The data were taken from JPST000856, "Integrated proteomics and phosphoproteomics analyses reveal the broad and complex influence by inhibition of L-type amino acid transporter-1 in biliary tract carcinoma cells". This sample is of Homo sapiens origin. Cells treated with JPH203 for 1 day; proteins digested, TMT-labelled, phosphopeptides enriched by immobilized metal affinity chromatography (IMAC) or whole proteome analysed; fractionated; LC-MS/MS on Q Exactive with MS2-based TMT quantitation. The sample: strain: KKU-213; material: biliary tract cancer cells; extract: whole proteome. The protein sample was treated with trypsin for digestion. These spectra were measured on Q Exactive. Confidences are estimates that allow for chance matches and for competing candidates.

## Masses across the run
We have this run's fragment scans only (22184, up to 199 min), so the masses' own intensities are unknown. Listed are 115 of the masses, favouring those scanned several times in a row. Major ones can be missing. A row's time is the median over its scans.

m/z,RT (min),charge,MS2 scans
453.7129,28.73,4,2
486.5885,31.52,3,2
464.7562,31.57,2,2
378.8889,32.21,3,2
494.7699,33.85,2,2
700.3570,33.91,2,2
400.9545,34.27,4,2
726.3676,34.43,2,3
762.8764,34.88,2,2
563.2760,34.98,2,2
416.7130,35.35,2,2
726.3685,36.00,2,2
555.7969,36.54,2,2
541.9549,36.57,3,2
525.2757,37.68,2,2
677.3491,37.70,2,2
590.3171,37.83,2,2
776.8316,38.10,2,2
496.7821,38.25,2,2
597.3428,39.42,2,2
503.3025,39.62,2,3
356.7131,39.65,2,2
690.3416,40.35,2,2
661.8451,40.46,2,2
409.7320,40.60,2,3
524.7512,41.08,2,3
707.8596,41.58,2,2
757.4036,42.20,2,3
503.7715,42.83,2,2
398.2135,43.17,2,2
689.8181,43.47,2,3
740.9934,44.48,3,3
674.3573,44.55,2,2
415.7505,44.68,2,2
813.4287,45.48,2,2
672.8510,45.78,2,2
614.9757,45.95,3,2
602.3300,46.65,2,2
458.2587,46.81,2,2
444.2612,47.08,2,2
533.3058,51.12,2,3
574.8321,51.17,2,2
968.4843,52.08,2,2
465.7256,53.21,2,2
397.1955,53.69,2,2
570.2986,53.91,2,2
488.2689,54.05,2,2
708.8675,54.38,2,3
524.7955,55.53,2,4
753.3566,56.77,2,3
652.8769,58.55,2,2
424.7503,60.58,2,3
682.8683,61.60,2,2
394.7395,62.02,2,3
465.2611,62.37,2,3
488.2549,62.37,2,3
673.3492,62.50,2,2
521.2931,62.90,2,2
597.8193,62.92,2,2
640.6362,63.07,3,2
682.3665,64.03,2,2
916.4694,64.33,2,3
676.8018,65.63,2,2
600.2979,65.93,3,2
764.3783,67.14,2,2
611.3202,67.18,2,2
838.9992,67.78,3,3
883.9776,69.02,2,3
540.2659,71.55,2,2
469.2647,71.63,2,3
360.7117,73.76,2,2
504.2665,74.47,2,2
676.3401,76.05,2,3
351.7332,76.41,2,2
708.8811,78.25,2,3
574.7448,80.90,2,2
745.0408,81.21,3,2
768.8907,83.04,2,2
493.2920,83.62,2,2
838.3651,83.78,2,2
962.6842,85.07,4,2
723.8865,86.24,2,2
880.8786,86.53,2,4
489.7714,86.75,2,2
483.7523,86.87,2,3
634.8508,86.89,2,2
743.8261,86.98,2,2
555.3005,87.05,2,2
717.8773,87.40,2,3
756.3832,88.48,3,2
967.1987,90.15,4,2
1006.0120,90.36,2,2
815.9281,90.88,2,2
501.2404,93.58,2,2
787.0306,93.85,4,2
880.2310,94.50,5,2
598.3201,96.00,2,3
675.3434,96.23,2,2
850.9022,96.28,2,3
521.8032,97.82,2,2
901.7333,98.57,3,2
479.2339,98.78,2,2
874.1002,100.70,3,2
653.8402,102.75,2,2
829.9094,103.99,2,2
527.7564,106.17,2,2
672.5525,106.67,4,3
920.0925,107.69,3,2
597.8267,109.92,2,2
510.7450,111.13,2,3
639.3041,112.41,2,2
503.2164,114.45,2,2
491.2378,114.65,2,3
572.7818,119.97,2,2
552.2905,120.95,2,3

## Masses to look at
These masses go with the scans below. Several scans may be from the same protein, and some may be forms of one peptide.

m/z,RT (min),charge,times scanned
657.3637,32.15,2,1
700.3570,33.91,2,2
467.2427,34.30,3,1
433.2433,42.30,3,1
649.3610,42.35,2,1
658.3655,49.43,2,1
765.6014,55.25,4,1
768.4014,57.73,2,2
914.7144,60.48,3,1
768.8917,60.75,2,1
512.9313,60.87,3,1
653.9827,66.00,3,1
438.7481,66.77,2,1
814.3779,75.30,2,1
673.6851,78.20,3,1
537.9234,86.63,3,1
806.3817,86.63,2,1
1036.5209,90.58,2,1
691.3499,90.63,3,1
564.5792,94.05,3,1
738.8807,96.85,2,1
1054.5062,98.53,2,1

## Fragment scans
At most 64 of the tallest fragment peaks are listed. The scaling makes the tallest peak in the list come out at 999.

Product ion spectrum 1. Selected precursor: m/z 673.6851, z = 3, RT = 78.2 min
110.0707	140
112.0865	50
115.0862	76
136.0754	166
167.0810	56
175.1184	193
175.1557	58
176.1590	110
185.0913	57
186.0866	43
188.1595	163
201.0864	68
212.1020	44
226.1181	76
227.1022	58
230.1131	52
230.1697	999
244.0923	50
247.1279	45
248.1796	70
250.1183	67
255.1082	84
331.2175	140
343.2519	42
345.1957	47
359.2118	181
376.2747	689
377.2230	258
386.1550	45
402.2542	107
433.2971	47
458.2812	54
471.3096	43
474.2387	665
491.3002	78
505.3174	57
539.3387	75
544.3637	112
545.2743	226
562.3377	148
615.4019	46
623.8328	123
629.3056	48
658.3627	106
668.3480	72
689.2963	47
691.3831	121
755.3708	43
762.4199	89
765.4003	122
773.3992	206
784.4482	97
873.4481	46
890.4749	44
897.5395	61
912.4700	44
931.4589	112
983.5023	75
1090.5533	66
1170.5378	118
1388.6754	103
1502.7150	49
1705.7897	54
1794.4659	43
Annotated peaks:
- 112.09: immonium R-NH3
- 201.09: int AE
- 230.17: tag ion
- 331.22: a1
- 359.21: b1
- 376.27: y1
- 474.24: b2
- 491.30: y2
- 545.27: b3
- 562.34: y3
- 623.83: y9(2+)
- 658.36: b4
- 691.38: y4
- 755.37: b5-H2O
- 762.42: y5
- 873.45: y6-NH3
- 890.47: y6
- 912.47: b6-NH3
- 983.50: b7-NH3
- 1090.55: y8
What it could be: {"(+229.16)-EN(+0.98)AIDRAEQAEADK(+229.16)": "weak", "(+229.16)-EN(+0.98)ALDRAEQAEADK(+229.16)": "weak"}

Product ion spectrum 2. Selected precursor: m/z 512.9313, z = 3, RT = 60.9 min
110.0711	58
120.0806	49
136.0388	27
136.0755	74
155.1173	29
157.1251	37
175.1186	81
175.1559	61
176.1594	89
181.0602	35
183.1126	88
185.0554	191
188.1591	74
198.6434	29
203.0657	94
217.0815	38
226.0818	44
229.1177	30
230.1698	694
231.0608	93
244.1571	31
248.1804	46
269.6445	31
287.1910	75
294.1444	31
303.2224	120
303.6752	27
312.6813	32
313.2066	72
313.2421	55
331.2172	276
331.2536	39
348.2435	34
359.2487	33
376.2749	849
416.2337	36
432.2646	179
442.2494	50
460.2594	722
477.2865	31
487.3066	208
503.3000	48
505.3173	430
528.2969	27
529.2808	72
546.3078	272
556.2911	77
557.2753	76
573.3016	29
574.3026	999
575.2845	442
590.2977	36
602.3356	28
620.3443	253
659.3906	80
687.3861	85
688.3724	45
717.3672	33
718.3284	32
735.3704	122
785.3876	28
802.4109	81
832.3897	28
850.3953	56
Annotated peaks:
- 203.07: int N(+0.98)D-CO
- 229.12: int LN(+0.98)
- 230.17: tag ion
- 231.06: int N(+0.98)D
- 244.16: y2-H2O(2+)
- 303.22: a1
- 331.22: b1
- 359.25: y1-NH3
- 376.27: y1
- 432.26: a2
- 442.25: b2-H2O
- 460.26: b2
- 487.31: y2-H2O
- 505.32: y2
- 546.31: a3
- 556.29: b3-H2O
- 557.28: b3-NH3
- 574.30: b3
- 602.34: y3-H2O
- 620.34: y3
- 659.39: a4
- 687.39: b4
- 717.37: y4-H2O
- 735.37: y4
- 785.39: b5-NH3
- 802.41: b5
- 832.39: y5-H2O
- 850.40: y5
What it could be: {"(+229.16)-TENLN(+0.98)DDEK(+229.16)": "very strong"}

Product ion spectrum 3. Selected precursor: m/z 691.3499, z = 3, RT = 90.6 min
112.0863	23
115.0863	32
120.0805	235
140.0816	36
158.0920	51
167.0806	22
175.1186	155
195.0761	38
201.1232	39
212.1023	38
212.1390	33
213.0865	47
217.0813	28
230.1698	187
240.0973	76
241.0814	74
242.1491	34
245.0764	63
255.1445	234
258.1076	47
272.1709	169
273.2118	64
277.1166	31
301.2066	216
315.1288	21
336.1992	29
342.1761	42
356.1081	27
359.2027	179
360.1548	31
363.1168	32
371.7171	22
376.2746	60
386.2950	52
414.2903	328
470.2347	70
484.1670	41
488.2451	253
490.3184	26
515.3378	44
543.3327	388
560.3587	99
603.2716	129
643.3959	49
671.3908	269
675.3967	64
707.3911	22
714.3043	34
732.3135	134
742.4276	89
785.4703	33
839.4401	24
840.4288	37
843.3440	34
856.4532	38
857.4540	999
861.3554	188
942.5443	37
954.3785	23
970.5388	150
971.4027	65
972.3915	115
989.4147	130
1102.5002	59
Annotated peaks:
- 112.09: immonium R-NH3
- 158.09: y1-NH3
- 175.12: y1
- 217.08: int ES
- 230.17: tag ion
- 240.10: int EQ-H2O
- 242.15: int LQ
- 245.08: int ED
- 255.14: y2-NH3
- 258.11: int EQ
- 272.17: y2
- 273.21: a1
- 301.21: b1
- 315.13: int QAD
- 342.18: y3-NH3
- 359.20: y3
- 386.30: a2
- 414.29: b2
- 470.23: y4-H2O
- 488.25: y4
- 515.34: a3
- 543.33: b3
- 603.27: y5
- 643.40: a4
- 671.39: b4
- 714.30: y6-H2O
- 732.31: y6
- 742.43: b5
- 839.44: b6-H2O
- 840.43: b6-NH3
- 843.34: y7-H2O
- 857.45: b6
- 861.36: y7
- 942.54: a7
- 970.54: b7
- 971.40: y8-H2O
- 972.39: y8-NH3
- 989.41: y8
- 1102.50: y9
What it could be: {"(+229.16)-AIEQADLLQEEDESPR": "very strong"}

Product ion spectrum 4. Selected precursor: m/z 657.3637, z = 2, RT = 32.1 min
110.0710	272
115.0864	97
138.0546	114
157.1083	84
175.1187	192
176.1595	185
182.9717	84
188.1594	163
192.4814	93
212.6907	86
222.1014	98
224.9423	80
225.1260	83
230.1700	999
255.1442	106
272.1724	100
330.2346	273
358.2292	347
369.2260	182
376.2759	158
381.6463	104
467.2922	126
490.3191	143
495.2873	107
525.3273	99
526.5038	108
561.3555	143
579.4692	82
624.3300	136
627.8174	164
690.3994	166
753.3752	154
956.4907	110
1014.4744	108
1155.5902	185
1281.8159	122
Annotated peaks:
- 110.07: immonium H
- 230.17: tag ion
- 330.23: a1
- 358.23: b1
- 376.28: y1
- 467.29: a2
- 490.32: y2
- 495.29: b2
- 561.36: y3
- 624.33: b3
- 690.40: y4
- 753.38: b4
What it could be: {"(+229.16)-QHEEANK(+229.16)": "very strong"}

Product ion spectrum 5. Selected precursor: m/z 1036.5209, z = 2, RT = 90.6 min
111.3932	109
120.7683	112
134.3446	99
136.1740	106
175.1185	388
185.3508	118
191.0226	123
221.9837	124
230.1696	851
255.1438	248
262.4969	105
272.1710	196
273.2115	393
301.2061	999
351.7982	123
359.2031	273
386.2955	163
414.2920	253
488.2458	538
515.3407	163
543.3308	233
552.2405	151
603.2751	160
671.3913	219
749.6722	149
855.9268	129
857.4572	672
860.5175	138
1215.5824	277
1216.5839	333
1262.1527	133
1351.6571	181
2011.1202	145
The same neutral mass as scan 3, at another charge and at about the same time. The peaks in common include scan 3's b3, b4, b6, y1, y2, y3, y4 and y5.
Annotated peaks:
- 175.12: y1
- 230.17: tag ion
- 255.14: y2-NH3
- 272.17: y2
- 273.21: a1
- 301.21: b1
- 359.20: y3
- 386.30: a2
- 414.29: b2
- 488.25: y4
- 515.34: a3
- 543.33: b3
- 603.28: y5
- 671.39: b4
- 857.46: b6
- 1215.58: y10
- 1216.58: y10 iso1
What it could be: {"(+229.16)-AIEQADLLQEEDESPR": "very strong"}

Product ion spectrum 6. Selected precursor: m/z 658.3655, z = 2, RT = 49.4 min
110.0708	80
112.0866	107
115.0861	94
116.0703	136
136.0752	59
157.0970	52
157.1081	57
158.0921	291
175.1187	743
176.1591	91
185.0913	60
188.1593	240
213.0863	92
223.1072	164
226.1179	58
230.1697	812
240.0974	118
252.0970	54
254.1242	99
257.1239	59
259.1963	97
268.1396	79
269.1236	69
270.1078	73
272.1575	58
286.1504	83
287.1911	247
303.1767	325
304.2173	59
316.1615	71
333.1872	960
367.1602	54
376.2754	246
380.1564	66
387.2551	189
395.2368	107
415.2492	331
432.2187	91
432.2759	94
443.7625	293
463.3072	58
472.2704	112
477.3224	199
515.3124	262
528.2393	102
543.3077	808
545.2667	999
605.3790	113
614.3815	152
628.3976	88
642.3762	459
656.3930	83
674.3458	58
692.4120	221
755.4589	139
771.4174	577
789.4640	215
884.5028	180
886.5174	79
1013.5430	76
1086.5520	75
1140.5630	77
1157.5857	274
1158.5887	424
Annotated peaks:
- 112.09: immonium R-NH3
- 157.11: y1-H2O
- 158.09: y1-NH3
- 175.12: y1
- 230.17: tag ion
- 259.20: a1
- 286.15: y2-NH3
- 287.19: b1
- 303.18: y2
- 387.26: a2
- 415.25: b2
- 432.22: y3
- 515.31: a3
- 543.31: b3
- 614.38: a4
- 642.38: b4
- 674.35: y5
- 755.46: b5
- 884.50: b6
- 1013.54: b7
What it could be: {"(+229.16)-GQQVIEEQR": "strong"}

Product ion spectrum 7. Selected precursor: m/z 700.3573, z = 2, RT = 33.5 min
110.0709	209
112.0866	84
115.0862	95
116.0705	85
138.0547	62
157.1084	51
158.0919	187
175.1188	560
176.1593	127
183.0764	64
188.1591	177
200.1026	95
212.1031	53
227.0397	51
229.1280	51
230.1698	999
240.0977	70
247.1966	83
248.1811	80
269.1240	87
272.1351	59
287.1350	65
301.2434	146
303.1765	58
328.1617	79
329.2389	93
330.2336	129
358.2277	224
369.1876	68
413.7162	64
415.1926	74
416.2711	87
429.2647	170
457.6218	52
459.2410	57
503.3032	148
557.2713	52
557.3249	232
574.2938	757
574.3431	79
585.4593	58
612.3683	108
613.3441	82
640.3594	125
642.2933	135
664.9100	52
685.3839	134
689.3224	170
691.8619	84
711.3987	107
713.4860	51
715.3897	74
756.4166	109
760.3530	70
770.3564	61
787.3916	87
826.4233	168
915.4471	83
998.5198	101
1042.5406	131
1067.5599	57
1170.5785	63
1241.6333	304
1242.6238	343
Annotated peaks:
- 110.07: immonium H
- 112.09: immonium R-NH3
- 157.11: y1-H2O
- 158.09: y1-NH3
- 175.12: y1
- 230.17: tag ion
- 287.14: y2-NH3
- 301.24: a1
- 329.24: b1
- 413.72: b6(2+)
- 415.19: y3-NH3
- 416.27: b2
- 503.30: b3
- 557.27: y5-NH3
- 574.29: y5
- 612.37: a4
- 640.36: b4
- 689.32: y6
- 711.40: b5
- 760.35: y7
- 826.42: b6
What it could be: {"(+229.16)-VSSHAN(+0.98)AAQER": "very strong"}

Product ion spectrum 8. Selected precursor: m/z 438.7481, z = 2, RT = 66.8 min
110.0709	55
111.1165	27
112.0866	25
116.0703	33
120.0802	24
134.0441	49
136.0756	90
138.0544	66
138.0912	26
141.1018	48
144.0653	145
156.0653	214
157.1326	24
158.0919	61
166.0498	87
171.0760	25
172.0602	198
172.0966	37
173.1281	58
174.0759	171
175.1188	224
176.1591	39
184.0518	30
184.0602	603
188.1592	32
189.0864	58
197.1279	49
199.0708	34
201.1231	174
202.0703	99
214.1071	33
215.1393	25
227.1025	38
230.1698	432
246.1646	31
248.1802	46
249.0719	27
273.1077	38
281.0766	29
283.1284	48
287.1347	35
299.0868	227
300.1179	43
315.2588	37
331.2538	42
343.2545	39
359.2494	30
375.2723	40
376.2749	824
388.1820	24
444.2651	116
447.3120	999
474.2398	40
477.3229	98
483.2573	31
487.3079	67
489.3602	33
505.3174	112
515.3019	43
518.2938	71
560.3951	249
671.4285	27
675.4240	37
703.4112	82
Annotated peaks: -
What it could be: unknown

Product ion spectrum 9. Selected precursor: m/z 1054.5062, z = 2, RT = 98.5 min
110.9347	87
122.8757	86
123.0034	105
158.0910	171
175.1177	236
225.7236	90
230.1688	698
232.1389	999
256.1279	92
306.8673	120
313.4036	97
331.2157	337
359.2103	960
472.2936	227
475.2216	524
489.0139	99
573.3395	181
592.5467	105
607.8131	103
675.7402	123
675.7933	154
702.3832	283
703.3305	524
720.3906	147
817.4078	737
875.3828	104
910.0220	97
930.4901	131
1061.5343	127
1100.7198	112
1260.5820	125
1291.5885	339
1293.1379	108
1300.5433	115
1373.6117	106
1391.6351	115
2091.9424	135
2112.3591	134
Annotated peaks:
- 158.09: y1-NH3
- 175.12: y1
- 230.17: tag ion
- 232.14: y2
- 331.22: a1
- 359.21: b1
- 472.29: b2
- 475.22: y4
- 573.34: b3
- 702.38: b4
- 703.33: y6
- 817.41: b5
- 875.38: y8
- 930.49: b6
- 1061.53: b7
- 1291.59: y12
What it could be: {"(+229.16)-EITEN(+0.98)LMATGDLDQDGR": "very strong"}

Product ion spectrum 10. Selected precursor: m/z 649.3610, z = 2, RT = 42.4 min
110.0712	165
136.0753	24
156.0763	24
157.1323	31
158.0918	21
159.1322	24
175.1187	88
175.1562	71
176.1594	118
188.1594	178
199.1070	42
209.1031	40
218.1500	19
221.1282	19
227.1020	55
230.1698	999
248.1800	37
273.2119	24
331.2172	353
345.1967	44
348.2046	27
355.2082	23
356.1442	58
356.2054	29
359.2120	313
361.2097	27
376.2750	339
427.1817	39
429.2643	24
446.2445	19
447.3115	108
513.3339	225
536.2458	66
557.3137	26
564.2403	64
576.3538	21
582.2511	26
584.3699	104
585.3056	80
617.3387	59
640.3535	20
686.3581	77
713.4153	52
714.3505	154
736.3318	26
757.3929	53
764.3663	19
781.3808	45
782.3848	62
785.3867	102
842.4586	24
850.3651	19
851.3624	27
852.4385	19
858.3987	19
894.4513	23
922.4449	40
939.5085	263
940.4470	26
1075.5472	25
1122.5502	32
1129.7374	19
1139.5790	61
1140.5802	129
Annotated peaks:
- 110.07: immonium H
- 199.11: int PE-CO
- 209.10: int AH
- 227.10: int PE
- 230.17: tag ion
- 331.22: a1
- 348.20: y4-H2O(2+)
- 356.14: int PEE
- 359.21: b1
- 376.28: y1
- 427.18: int PEEA
- 513.33: y2
- 557.31: a3
- 564.24: int PEEAH
- 584.37: y3
- 585.31: b3
- 640.35: prec-H2O(2+)
- 686.36: a4
- 713.42: y4
- 714.35: b4
- 757.39: a5
- 785.39: b5
- 842.46: y5
- 894.45: a6
- 922.44: b6
- 939.51: y6
What it could be: {"(+229.16)-EPEEAHK(+229.16)": "very strong"}

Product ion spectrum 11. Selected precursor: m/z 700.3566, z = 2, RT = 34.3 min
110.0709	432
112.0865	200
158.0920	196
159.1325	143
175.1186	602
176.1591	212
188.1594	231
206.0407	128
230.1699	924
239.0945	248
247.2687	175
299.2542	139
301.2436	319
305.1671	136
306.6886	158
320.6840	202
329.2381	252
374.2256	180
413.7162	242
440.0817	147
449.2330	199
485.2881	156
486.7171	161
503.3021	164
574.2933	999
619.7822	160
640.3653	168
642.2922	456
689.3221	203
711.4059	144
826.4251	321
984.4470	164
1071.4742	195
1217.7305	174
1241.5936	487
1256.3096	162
Same precursor as scan 7. Shared peaks include scan 7's b1, b3, b4, b6, b6(2+), y1, y5 and y6.
Annotated peaks:
- 110.07: immonium H
- 112.09: immonium R-NH3
- 158.09: y1-NH3
- 175.12: y1
- 230.17: tag ion
- 301.24: a1
- 329.24: b1
- 413.72: b6(2+)
- 449.23: b7(2+)
- 485.29: b3-H2O
- 503.30: b3
- 574.29: y5
- 640.37: b4
- 689.32: y6
- 826.43: b6
- 984.45: y9
- 1071.47: y10
What it could be: {"(+229.16)-VSSHAN(+0.98)AAQER": "strong"}

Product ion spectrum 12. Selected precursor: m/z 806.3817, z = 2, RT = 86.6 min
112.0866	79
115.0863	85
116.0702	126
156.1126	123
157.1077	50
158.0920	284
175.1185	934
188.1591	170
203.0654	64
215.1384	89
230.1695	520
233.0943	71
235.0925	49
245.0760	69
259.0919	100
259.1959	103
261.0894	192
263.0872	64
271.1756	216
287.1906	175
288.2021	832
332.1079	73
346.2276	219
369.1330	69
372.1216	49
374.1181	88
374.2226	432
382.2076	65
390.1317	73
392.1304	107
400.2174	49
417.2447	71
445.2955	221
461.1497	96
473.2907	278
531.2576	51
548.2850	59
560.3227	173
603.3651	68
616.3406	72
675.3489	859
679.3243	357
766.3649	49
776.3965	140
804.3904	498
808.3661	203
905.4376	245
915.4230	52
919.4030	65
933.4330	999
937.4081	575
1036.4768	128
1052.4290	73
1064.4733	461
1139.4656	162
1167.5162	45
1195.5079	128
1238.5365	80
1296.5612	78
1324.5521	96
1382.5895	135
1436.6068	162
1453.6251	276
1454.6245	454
Annotated peaks:
- 112.09: immonium R-NH3
- 157.11: y1-H2O
- 158.09: y1-NH3
- 175.12: y1
- 203.07: int SD
- 230.17: tag ion
- 233.09: int EM-CO
- 235.09: int MM-CO
- 245.08: int DE
- 259.09: int EE
- 259.20: a1
- 261.09: int EM
- 263.09: int MM
- 271.18: y2-NH3
- 287.19: b1
- 288.20: y2
- 332.11: int SDE
- 346.23: a2
- 372.12: int EEM-H2O
- 374.12: int DEE
- 374.22: b2
- 390.13: int EEM
- 392.13: int EMM
- 400.22: y3-NH3
- 417.24: y3
- 445.30: a3
- 461.15: int SDEE
- 473.29: b3
- 531.26: y4-NH3
- 548.29: y4
- 560.32: b4
- 675.35: b5
- 679.32: y5
- 776.40: a6
- 804.39: b6
- 808.37: y6
- 905.44: a7
- 915.42: b7-H2O
- 919.40: y7-H2O
- 933.43: b7
- 937.41: y7
- 1036.48: a8
- 1052.43: y8
- 1064.47: b8
- 1139.47: y9
- 1167.52: a9
- 1195.51: b9
- 1238.54: y10
- 1296.56: a10
- 1324.55: b10
What it could be: {"(+229.16)-GSVSDEEMMELR": "very strong"}

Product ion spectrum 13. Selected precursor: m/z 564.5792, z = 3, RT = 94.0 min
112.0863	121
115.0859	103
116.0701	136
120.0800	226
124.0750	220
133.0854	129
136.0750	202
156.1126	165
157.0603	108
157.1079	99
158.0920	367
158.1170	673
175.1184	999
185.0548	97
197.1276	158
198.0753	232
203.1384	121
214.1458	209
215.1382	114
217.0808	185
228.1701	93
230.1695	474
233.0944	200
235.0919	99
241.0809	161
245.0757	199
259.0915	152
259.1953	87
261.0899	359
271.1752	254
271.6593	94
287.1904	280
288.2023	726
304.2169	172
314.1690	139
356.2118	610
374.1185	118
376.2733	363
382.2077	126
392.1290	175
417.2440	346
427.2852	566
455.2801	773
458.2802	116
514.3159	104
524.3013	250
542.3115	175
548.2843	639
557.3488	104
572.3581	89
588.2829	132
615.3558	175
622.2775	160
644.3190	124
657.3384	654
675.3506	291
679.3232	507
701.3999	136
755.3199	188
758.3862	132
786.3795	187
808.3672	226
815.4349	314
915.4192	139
Relative to scan 12, the neutral mass is about 79.97 Da heavier. Recurring here: scan 12's b1, y1, y2, y3, y4, y5 and y6. Moved by the same mass: that scan's b5 to 755.32.
Annotated peaks:
- 112.09: immonium R-NH3
- 157.11: y1-H2O
- 158.09: y1-NH3
- 175.12: y1
- 217.08: int DE-CO
- 230.17: tag ion
- 233.09: int EM-CO
- 241.08: int EE-H2O
- 245.08: int DE
- 259.09: int EE
- 259.20: a1
- 261.09: int EM
- 271.18: y2-NH3
- 287.19: b1
- 288.20: y2
- 356.21: b2-H3PO4
- 374.12: int DEE
- 392.13: int EMM
- 417.24: y3
- 455.28: b3-H3PO4
- 542.31: b4-H3PO4
- 548.28: y4
- 622.28: b4-H2O
- 657.34: b5-H3PO4
- 679.32: y5
- 755.32: b5
- 786.38: b6-H3PO4
- 808.37: y6
- 915.42: b7-H3PO4
What it could be: {"(+229.16)-GS(+79.97)VSDEEMMELR": "very strong"}

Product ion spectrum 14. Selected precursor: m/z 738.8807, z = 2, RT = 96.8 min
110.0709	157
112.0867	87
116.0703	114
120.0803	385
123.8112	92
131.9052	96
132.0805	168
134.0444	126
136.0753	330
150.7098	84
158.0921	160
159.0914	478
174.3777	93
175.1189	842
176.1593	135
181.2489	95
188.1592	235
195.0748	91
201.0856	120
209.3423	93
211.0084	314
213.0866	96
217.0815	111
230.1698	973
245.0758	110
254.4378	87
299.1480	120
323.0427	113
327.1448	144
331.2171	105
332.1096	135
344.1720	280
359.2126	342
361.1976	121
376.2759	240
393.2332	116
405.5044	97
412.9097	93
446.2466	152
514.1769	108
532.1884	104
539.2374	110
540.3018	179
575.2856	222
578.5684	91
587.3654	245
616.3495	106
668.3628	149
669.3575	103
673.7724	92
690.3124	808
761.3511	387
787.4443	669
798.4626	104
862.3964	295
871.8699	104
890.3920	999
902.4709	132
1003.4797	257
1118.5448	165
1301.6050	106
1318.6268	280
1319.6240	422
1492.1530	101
Annotated peaks:
- 112.09: immonium R-NH3
- 158.09: y1-NH3
- 159.09: immonium W
- 175.12: y1
- 201.09: int AE
- 217.08: int SE
- 230.17: tag ion
- 245.08: int ED
- 331.22: a1
- 332.11: int SED
- 344.17: y2-NH3
- 359.21: b1
- 361.20: y2
- 446.25: b2
- 575.29: b3
- 587.37: y4
- 690.31: b4
- 761.35: b5
- 787.44: y6
- 862.40: a6
- 890.39: b6
- 902.47: y7
- 1003.48: b7
- 1118.54: y9
What it could be: {"(+229.16)-ESEDAELLWR": "very strong"}

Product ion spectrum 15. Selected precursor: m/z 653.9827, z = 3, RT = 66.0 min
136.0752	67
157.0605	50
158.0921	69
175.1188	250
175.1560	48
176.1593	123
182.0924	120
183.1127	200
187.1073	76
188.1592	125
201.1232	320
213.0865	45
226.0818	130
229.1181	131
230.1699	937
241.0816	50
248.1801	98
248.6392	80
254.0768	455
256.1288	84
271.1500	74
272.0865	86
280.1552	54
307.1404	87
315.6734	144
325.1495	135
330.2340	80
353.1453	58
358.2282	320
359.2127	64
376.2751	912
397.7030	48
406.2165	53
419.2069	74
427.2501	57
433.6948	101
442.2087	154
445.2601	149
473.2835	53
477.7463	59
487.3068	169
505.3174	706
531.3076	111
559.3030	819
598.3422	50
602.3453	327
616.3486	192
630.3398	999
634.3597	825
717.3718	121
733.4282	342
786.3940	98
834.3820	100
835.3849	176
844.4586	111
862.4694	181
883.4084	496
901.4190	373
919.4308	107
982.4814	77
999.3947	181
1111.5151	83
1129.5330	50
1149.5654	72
Annotated peaks:
- 201.12: int VE-CO
- 229.12: int VE
- 230.17: tag ion
- 330.23: a1
- 358.23: b1
- 376.28: y1
- 427.25: b2-H2O
- 445.26: b2
- 487.31: y2-H2O
- 505.32: y2
- 531.31: a3
- 559.30: b3
- 602.35: a4
- 616.35: y3-H2O
- 630.34: b4
- 634.36: y3
- 717.37: b5
- 733.43: y4
- 786.39: b6-H3PO4
- 844.46: y5-H2O
- 862.47: y5
- 901.42: b7-H3PO4
- 999.39: b7
- 1129.53: b9-H3PO4
What it could be: {"(+229.16)-QSNASS(+79.97)DVEVEEK(+229.16)": "strong"}

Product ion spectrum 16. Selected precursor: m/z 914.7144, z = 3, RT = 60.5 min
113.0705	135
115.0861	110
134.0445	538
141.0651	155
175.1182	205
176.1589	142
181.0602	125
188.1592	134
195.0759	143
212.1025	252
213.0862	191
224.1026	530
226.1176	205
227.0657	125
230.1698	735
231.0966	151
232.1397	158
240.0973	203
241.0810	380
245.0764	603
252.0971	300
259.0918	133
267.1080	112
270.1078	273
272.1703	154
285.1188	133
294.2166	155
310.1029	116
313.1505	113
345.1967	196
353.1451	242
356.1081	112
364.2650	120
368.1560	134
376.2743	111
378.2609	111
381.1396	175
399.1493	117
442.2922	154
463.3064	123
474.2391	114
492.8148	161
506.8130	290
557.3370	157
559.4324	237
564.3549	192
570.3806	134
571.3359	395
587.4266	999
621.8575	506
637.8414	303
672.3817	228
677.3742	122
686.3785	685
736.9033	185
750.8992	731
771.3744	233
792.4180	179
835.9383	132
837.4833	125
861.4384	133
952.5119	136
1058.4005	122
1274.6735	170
Annotated peaks:
- 134.04: y1
- 230.17: tag ion
- 245.08: y2-H2O
- 294.22: b1(2+)
- 378.26: b3(2+)
- 442.29: b4(2+)
- 506.81: b5(2+)
- 559.43: a1
- 571.34: b6(2+)
- 587.43: b1
- 621.86: b7(2+)
- 677.37: b8-H2O(2+)
- 686.38: b8(2+)
- 750.90: b9(2+)
- 792.42: b10-H3PO4(2+)
- 835.94: b11-H3PO4(2+)
What it could be: {"(+229.16)-K(+229.16)PAQEETEET(+79.97)SSQES(+79.97)AEED": "moderate", "(+229.16)-K(+229.16)PAQEETEET(+79.97)SS(+79.97)QESAEED": "very weak", "(+229.16)-K(+229.16)PAQEETEETS(+79.97)SQES(+79.97)AEED": "very weak"}

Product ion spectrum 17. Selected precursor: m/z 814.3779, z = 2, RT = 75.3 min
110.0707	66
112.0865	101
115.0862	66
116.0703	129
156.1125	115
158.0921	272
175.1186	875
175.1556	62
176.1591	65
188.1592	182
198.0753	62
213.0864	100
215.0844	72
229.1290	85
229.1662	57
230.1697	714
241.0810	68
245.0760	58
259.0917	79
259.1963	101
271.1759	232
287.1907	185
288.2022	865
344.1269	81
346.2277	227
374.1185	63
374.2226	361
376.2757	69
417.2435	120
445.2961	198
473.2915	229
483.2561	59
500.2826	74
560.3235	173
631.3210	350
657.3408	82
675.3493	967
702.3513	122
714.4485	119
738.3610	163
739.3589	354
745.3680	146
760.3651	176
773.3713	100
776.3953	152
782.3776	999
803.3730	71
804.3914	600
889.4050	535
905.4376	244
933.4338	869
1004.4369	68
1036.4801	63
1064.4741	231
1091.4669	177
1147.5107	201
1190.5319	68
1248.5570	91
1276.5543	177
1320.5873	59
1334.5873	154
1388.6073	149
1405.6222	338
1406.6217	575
Compared with scan 12, the neutral mass is about 15.99 Da heavier. Recurring here: scan 12's b4, b5, b6, b7, b8, y1, y2 and y3.
Annotated peaks:
- 112.09: immonium R-NH3
- 158.09: y1-NH3
- 175.12: y1
- 230.17: tag ion
- 241.08: int EE-H2O
- 245.08: int DE
- 259.09: int EE
- 259.20: a1
- 271.18: y2-NH3
- 287.19: b1
- 288.20: y2
- 346.23: a2
- 374.12: int DEE
- 374.22: b2
- 417.24: y3
- 445.30: a3
- 473.29: b3
- 500.28: y4-CH4SO
- 560.32: b4
- 631.32: y5-CH4SO
- 657.34: b5-H2O
- 675.35: b5
- 760.37: y6-CH4SO
- 776.40: a6
- 782.38: prec-CH4SO(2+)
- 804.39: b6
- 889.41: y7-CH4SO
- 905.44: a7
- 933.43: b7
- 1004.44: y8-CH4SO
- 1036.48: a8
- 1064.47: b8
- 1091.47: y9-CH4SO
- 1147.51: b9-CH4SO
- 1190.53: y10-CH4SO
- 1276.55: b10-CH4SO
What it could be: {"(+229.16)-GSVSDEEMM(+15.99)ELR": "strong", "(+229.16)-GSVSDEEM(+15.99)MELR": "very weak"}

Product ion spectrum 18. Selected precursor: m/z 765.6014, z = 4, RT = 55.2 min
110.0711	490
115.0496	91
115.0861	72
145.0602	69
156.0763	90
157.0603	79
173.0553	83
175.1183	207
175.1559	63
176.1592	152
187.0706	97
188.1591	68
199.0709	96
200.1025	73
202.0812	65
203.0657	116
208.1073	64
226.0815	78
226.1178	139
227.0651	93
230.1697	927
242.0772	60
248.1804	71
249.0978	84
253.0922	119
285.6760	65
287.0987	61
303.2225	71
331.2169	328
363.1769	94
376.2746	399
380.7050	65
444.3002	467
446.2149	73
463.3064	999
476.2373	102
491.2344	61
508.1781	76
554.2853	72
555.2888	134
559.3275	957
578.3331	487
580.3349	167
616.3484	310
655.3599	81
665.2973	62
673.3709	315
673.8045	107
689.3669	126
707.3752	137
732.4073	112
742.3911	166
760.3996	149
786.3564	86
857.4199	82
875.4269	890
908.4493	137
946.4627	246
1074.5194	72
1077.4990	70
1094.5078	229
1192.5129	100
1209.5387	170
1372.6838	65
Annotated peaks:
- 110.07: immonium H
- 115.05: int GG
- 145.06: int GS
- 173.06: int N(+0.98)G
- 187.07: int DA
- 200.10: int AQ
- 202.08: int SN
- 203.07: int SD
- 226.12: int QP
- 230.17: tag ion
- 253.09: int HN(+0.98)
- 287.10: int DGN
- 303.22: a1
- 331.22: b1
- 363.18: int PQH
- 376.27: y1
- 444.30: b2
- 446.21: y6-NH3(2+)
- 463.31: y2
- 491.23: int QPQH
- 559.33: b3
- 578.33: y3
- 616.35: b4
- 655.36: b5-H2O
- 673.37: b5
- 673.80: y10(2+)
- 689.37: y4-H2O
- 707.38: y4
- 732.41: a6
- 742.39: b6-H2O
- 760.40: b6
- 786.36: y12(2+)
- 857.42: b7-H2O
- 875.43: b7
- 908.45: y6
- 946.46: b8
- 1074.52: b9
- 1094.51: y8
- 1192.51: y9-NH3
- 1209.54: y9
What it could be: {"(+229.16)-TLN(+0.98)GGSDAQDGNQPQHN(+0.98)GESNEDSK(+229.16)": "very strong"}

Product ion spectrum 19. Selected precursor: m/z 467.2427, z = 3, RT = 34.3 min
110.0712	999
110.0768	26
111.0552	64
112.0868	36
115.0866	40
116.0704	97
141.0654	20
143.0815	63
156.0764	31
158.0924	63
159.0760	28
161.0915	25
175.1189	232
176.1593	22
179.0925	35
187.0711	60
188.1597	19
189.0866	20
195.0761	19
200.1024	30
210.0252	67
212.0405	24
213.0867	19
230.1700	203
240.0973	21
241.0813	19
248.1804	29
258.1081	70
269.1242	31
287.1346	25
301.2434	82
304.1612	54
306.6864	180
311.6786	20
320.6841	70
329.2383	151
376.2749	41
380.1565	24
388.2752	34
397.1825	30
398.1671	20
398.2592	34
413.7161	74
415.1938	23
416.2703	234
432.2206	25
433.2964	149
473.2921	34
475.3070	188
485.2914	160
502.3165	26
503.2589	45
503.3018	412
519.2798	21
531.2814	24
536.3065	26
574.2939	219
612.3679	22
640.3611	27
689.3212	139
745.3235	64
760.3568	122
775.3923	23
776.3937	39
Same neutral mass as scan 7, at another charge. Shared peaks include scan 7's b2, b3, b4, b6(2+), y1, y5, y6 and y7.
Annotated peaks:
- 110.07: immonium H
- 112.09: immonium R-NH3
- 115.09: int AA-CO
- 143.08: int AA
- 158.09: y1-NH3
- 159.08: int AN(+0.98)-CO
- 175.12: y1
- 187.07: int AN(+0.98)
- 200.10: int AQ
- 230.17: tag ion
- 240.10: int QE-H2O
- 258.11: int QE
- 287.13: y2-NH3
- 301.24: a1
- 304.16: y2
- 311.68: b4-H2O(2+)
- 320.68: b4(2+)
- 329.24: b1
- 388.28: a2
- 398.26: b2-H2O
- 413.72: b6(2+)
- 415.19: y3-NH3
- 416.27: b2
- 432.22: y3
- 475.31: a3
- 485.29: b3-H2O
- 503.26: y4
- 503.30: b3
- 574.29: y5
- 612.37: a4
- 640.36: b4
- 689.32: y6
- 760.36: y7
What it could be: {"(+229.16)-VSSHAN(+0.98)AAQER": "very strong"}

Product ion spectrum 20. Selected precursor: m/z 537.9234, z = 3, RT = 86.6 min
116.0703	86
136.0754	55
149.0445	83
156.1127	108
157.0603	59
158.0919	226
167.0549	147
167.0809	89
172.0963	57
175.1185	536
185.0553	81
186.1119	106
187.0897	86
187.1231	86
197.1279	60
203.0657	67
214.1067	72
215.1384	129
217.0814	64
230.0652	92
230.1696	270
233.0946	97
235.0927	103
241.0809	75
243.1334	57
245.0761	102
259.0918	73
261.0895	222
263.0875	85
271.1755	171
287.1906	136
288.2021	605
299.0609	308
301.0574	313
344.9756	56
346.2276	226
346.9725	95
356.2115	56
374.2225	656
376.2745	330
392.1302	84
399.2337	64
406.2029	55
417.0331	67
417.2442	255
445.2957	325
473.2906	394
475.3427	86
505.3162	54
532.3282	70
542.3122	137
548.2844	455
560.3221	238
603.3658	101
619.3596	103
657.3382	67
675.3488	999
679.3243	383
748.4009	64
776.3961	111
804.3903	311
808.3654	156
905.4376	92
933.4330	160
The same neutral mass as scan 12, at another charge and at about the same time. Recurring here: that scan's b6, b7, y1, y2, y3, y4, y5 and y6.
Annotated peaks:
- 158.09: y1-NH3
- 175.12: y1
- 185.06: int SD-H2O
- 203.07: int SD
- 215.14: int EL-CO
- 217.08: int DE-CO
- 230.17: tag ion
- 233.09: int EM-CO
- 235.09: int MM-CO
- 241.08: int EE-H2O
- 243.13: int EL
- 245.08: int DE
- 259.09: int EE
- 261.09: int EM
- 263.09: int MM
- 271.18: y2-NH3
- 287.19: b1
- 288.20: y2
- 346.23: a2
- 356.21: b2-H2O
- 374.22: b2
- 392.13: int EMM
- 399.23: y3-H2O
- 417.24: y3
- 445.30: a3
- 473.29: b3
- 532.33: a4
- 542.31: b4-H2O
- 548.28: y4
- 560.32: b4
- 657.34: b5-H2O
- 675.35: b5
- 679.32: y5
- 776.40: a6
- 804.39: b6
- 808.37: y6
- 905.44: a7
- 933.43: b7
What it could be: {"(+229.16)-GSVSDEEMMELR": "very strong"}

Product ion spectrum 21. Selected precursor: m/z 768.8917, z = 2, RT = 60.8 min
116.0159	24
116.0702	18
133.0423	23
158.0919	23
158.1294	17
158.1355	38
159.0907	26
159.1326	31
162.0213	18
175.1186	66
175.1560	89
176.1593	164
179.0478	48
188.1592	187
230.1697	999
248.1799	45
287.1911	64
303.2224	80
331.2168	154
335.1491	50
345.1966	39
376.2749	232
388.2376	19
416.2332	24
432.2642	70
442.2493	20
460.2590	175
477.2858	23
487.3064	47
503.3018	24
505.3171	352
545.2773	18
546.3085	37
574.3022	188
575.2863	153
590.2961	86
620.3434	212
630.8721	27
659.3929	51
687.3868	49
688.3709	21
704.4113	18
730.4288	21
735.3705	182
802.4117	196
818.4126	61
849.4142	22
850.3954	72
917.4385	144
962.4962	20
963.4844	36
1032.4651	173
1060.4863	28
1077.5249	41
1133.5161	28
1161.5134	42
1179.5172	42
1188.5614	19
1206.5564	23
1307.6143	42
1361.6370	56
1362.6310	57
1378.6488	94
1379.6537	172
The same neutral mass as scan 2, at another charge and at about the same time. Shared peaks include scan 2's b3, b4, b5, y1, y2, y3, y4 and y5.
Annotated peaks:
- 230.17: tag ion
- 303.22: a1
- 331.22: b1
- 376.27: y1
- 432.26: a2
- 442.25: b2-H2O
- 460.26: b2
- 487.31: y2-H2O
- 505.32: y2
- 546.31: a3
- 574.30: b3
- 620.34: y3
- 659.39: a4
- 687.39: b4
- 735.37: y4
- 802.41: b5
- 850.40: y5
- 917.44: b6
- 963.48: y6
- 1032.47: b7
- 1077.52: y7
- 1133.52: a8
- 1161.51: b8
- 1188.56: y8-H2O
- 1206.56: y8
What it could be: {"(+229.16)-TENLN(+0.98)DDEK(+229.16)": "strong"}

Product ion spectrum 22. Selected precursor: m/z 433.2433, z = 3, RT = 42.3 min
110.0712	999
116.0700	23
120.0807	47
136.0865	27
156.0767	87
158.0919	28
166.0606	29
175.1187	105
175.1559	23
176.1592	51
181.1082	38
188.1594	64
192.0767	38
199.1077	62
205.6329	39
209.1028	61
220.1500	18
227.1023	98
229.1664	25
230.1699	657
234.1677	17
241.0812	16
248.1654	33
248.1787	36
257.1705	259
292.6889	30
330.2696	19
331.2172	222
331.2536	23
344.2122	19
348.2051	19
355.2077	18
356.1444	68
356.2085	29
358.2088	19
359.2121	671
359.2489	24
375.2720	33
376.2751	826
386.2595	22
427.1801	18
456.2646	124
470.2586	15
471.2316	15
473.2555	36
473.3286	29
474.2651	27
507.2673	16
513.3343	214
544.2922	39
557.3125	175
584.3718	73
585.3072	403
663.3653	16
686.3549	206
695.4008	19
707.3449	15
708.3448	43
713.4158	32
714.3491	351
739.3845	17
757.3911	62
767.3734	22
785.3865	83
The same neutral mass as scan 10, in a different charge state and at about the same time. The peaks in common include that scan's b1, b3, b4, b5, y1, y2, y3 and y4.
Annotated peaks:
- 110.07: immonium H
- 181.11: int AH-CO
- 199.11: int PE-CO
- 209.10: int AH
- 227.10: int PE
- 230.17: tag ion
- 257.17: y2(2+)
- 292.69: y3(2+)
- 331.22: a1
- 348.21: y4-H2O(2+)
- 356.14: int PEE
- 359.21: b1
- 359.25: y1-NH3
- 376.28: y1
- 427.18: int PEEA
- 456.26: b2
- 470.26: y6(2+)
- 513.33: y2
- 557.31: a3
- 584.37: y3
- 585.31: b3
- 686.35: a4
- 695.40: y4-H2O
- 713.42: y4
- 714.35: b4
- 757.39: a5
- 767.37: b5-H2O
- 785.39: b5
What it could be: {"(+229.16)-EPEEAHK(+229.16)": "very strong"}

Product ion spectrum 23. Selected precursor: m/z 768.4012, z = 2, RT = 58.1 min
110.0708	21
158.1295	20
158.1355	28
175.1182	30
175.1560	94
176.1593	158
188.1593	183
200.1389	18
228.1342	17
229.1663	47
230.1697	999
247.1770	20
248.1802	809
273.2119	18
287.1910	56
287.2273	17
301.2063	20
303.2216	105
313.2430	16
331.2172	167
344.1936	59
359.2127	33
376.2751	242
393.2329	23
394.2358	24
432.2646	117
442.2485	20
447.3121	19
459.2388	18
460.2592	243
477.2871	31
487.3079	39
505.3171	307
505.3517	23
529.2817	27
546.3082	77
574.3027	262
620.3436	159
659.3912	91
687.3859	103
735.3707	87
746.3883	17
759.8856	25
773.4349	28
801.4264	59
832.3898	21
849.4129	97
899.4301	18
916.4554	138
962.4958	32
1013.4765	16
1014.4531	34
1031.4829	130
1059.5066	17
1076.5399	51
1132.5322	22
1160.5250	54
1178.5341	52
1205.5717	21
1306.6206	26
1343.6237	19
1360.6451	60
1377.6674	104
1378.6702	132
Against scan 21, the neutral mass is about 0.98 Da lighter. Shared peaks include that scan's b1, b2, b3, b4, y1, y2, y3 and y4. Shifted by that mass: that scan's b5 to 801.43, b6 to 916.46, b7 to 1031.48, b8 to 1160.53, y5 to 849.41.
Annotated peaks:
- 200.14: int NL-CO
- 228.13: int NL
- 230.17: tag ion
- 303.22: a1
- 331.22: b1
- 376.28: y1
- 432.26: a2
- 442.25: b2-H2O
- 460.26: b2
- 487.31: y2-H2O
- 505.32: y2
- 546.31: a3
- 574.30: b3
- 620.34: y3
- 659.39: a4
- 687.39: b4
- 735.37: y4
- 759.89: prec-NH3(2+)
- 773.43: a5
- 801.43: b5
- 832.39: y5-NH3
- 849.41: y5
- 899.43: b6-NH3
- 916.46: b6
- 962.50: y6
- 1013.48: b7-H2O
- 1014.45: b7-NH3
- 1031.48: b7
- 1059.51: y7-NH3
- 1076.54: y7
- 1132.53: a8
- 1160.53: b8
- 1205.57: y8
What it could be: {"(+229.16)-TENLNDDEK(+229.16)": "very strong"}

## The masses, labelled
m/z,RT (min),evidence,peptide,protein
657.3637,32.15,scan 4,(+229.16)-QHEEANK(+229.16),PSIP1
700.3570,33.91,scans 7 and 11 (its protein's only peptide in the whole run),(+229.16)-VSSHAN(+0.98)AAQER,CAVIN3 (rests on one peptide)
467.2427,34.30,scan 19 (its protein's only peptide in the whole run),(+229.16)-VSSHAN(+0.98)AAQER,CAVIN3 (rests on one peptide)
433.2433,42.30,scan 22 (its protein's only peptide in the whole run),(+229.16)-EPEEAHK(+229.16),NOL9 (rests on one peptide)
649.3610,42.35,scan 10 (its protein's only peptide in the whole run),(+229.16)-EPEEAHK(+229.16),NOL9 (rests on one peptide)
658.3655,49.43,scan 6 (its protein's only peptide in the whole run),(+229.16)-GQQVIEEQR,PHLDB1 (rests on one peptide)
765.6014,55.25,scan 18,(+229.16)-TLN(+0.98)GGSDAQDGNQPQHN(+0.98)GESNEDSK(+229.16),PSIP1
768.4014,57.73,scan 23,(+229.16)-TENLNDDEK(+229.16),LCP1
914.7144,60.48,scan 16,(+229.16)-K(+229.16)PAQEETEET(+79.97)SSQES(+79.97)AEED (site uncertain),HMGA2
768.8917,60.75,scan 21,(+229.16)-TENLN(+0.98)DDEK(+229.16),LCP1
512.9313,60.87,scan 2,(+229.16)-TENLN(+0.98)DDEK(+229.16),LCP1
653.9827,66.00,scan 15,(+229.16)-QSNASS(+79.97)DVEVEEK(+229.16),PSIP1
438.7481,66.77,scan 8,unassigned,-
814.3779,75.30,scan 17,(+229.16)-GSVSDEEMM(+15.99)ELR (site uncertain),LCP1
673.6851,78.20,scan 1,(+229.16)-EN(+0.98)AIDRAEQAEADK(+229.16) (I or L uncertain),TPM1 (or a close relative)
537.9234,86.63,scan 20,(+229.16)-GSVSDEEMMELR,LCP1
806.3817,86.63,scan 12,(+229.16)-GSVSDEEMMELR,LCP1
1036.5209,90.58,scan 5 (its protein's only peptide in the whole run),(+229.16)-AIEQADLLQEEDESPR,AP1S1 (rests on one peptide)
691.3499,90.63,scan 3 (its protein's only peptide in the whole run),(+229.16)-AIEQADLLQEEDESPR,AP1S1 (rests on one peptide)
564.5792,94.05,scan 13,(+229.16)-GS(+79.97)VSDEEMMELR,LCP1
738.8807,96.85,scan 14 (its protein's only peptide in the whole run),(+229.16)-ESEDAELLWR,RMDN1 (rests on one peptide)
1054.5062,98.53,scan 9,(+229.16)-EITEN(+0.98)LMATGDLDQDGR,LCP1

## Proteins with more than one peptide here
- Scans 2, 9, 12, 13, 17, 20, 21 and 23: 3 peptides of Plastin-2 (LCP1, P13796). These scans cover residues 4-15, 52-68 and 571-579 of its 627 residues.
- Scans 4, 15 and 18: 3 peptides of PC4 and SFRS1-interacting protein (PSIP1, O75475). These scans cover residues 101-113, 449-455 and 477-501 of its 530 residues.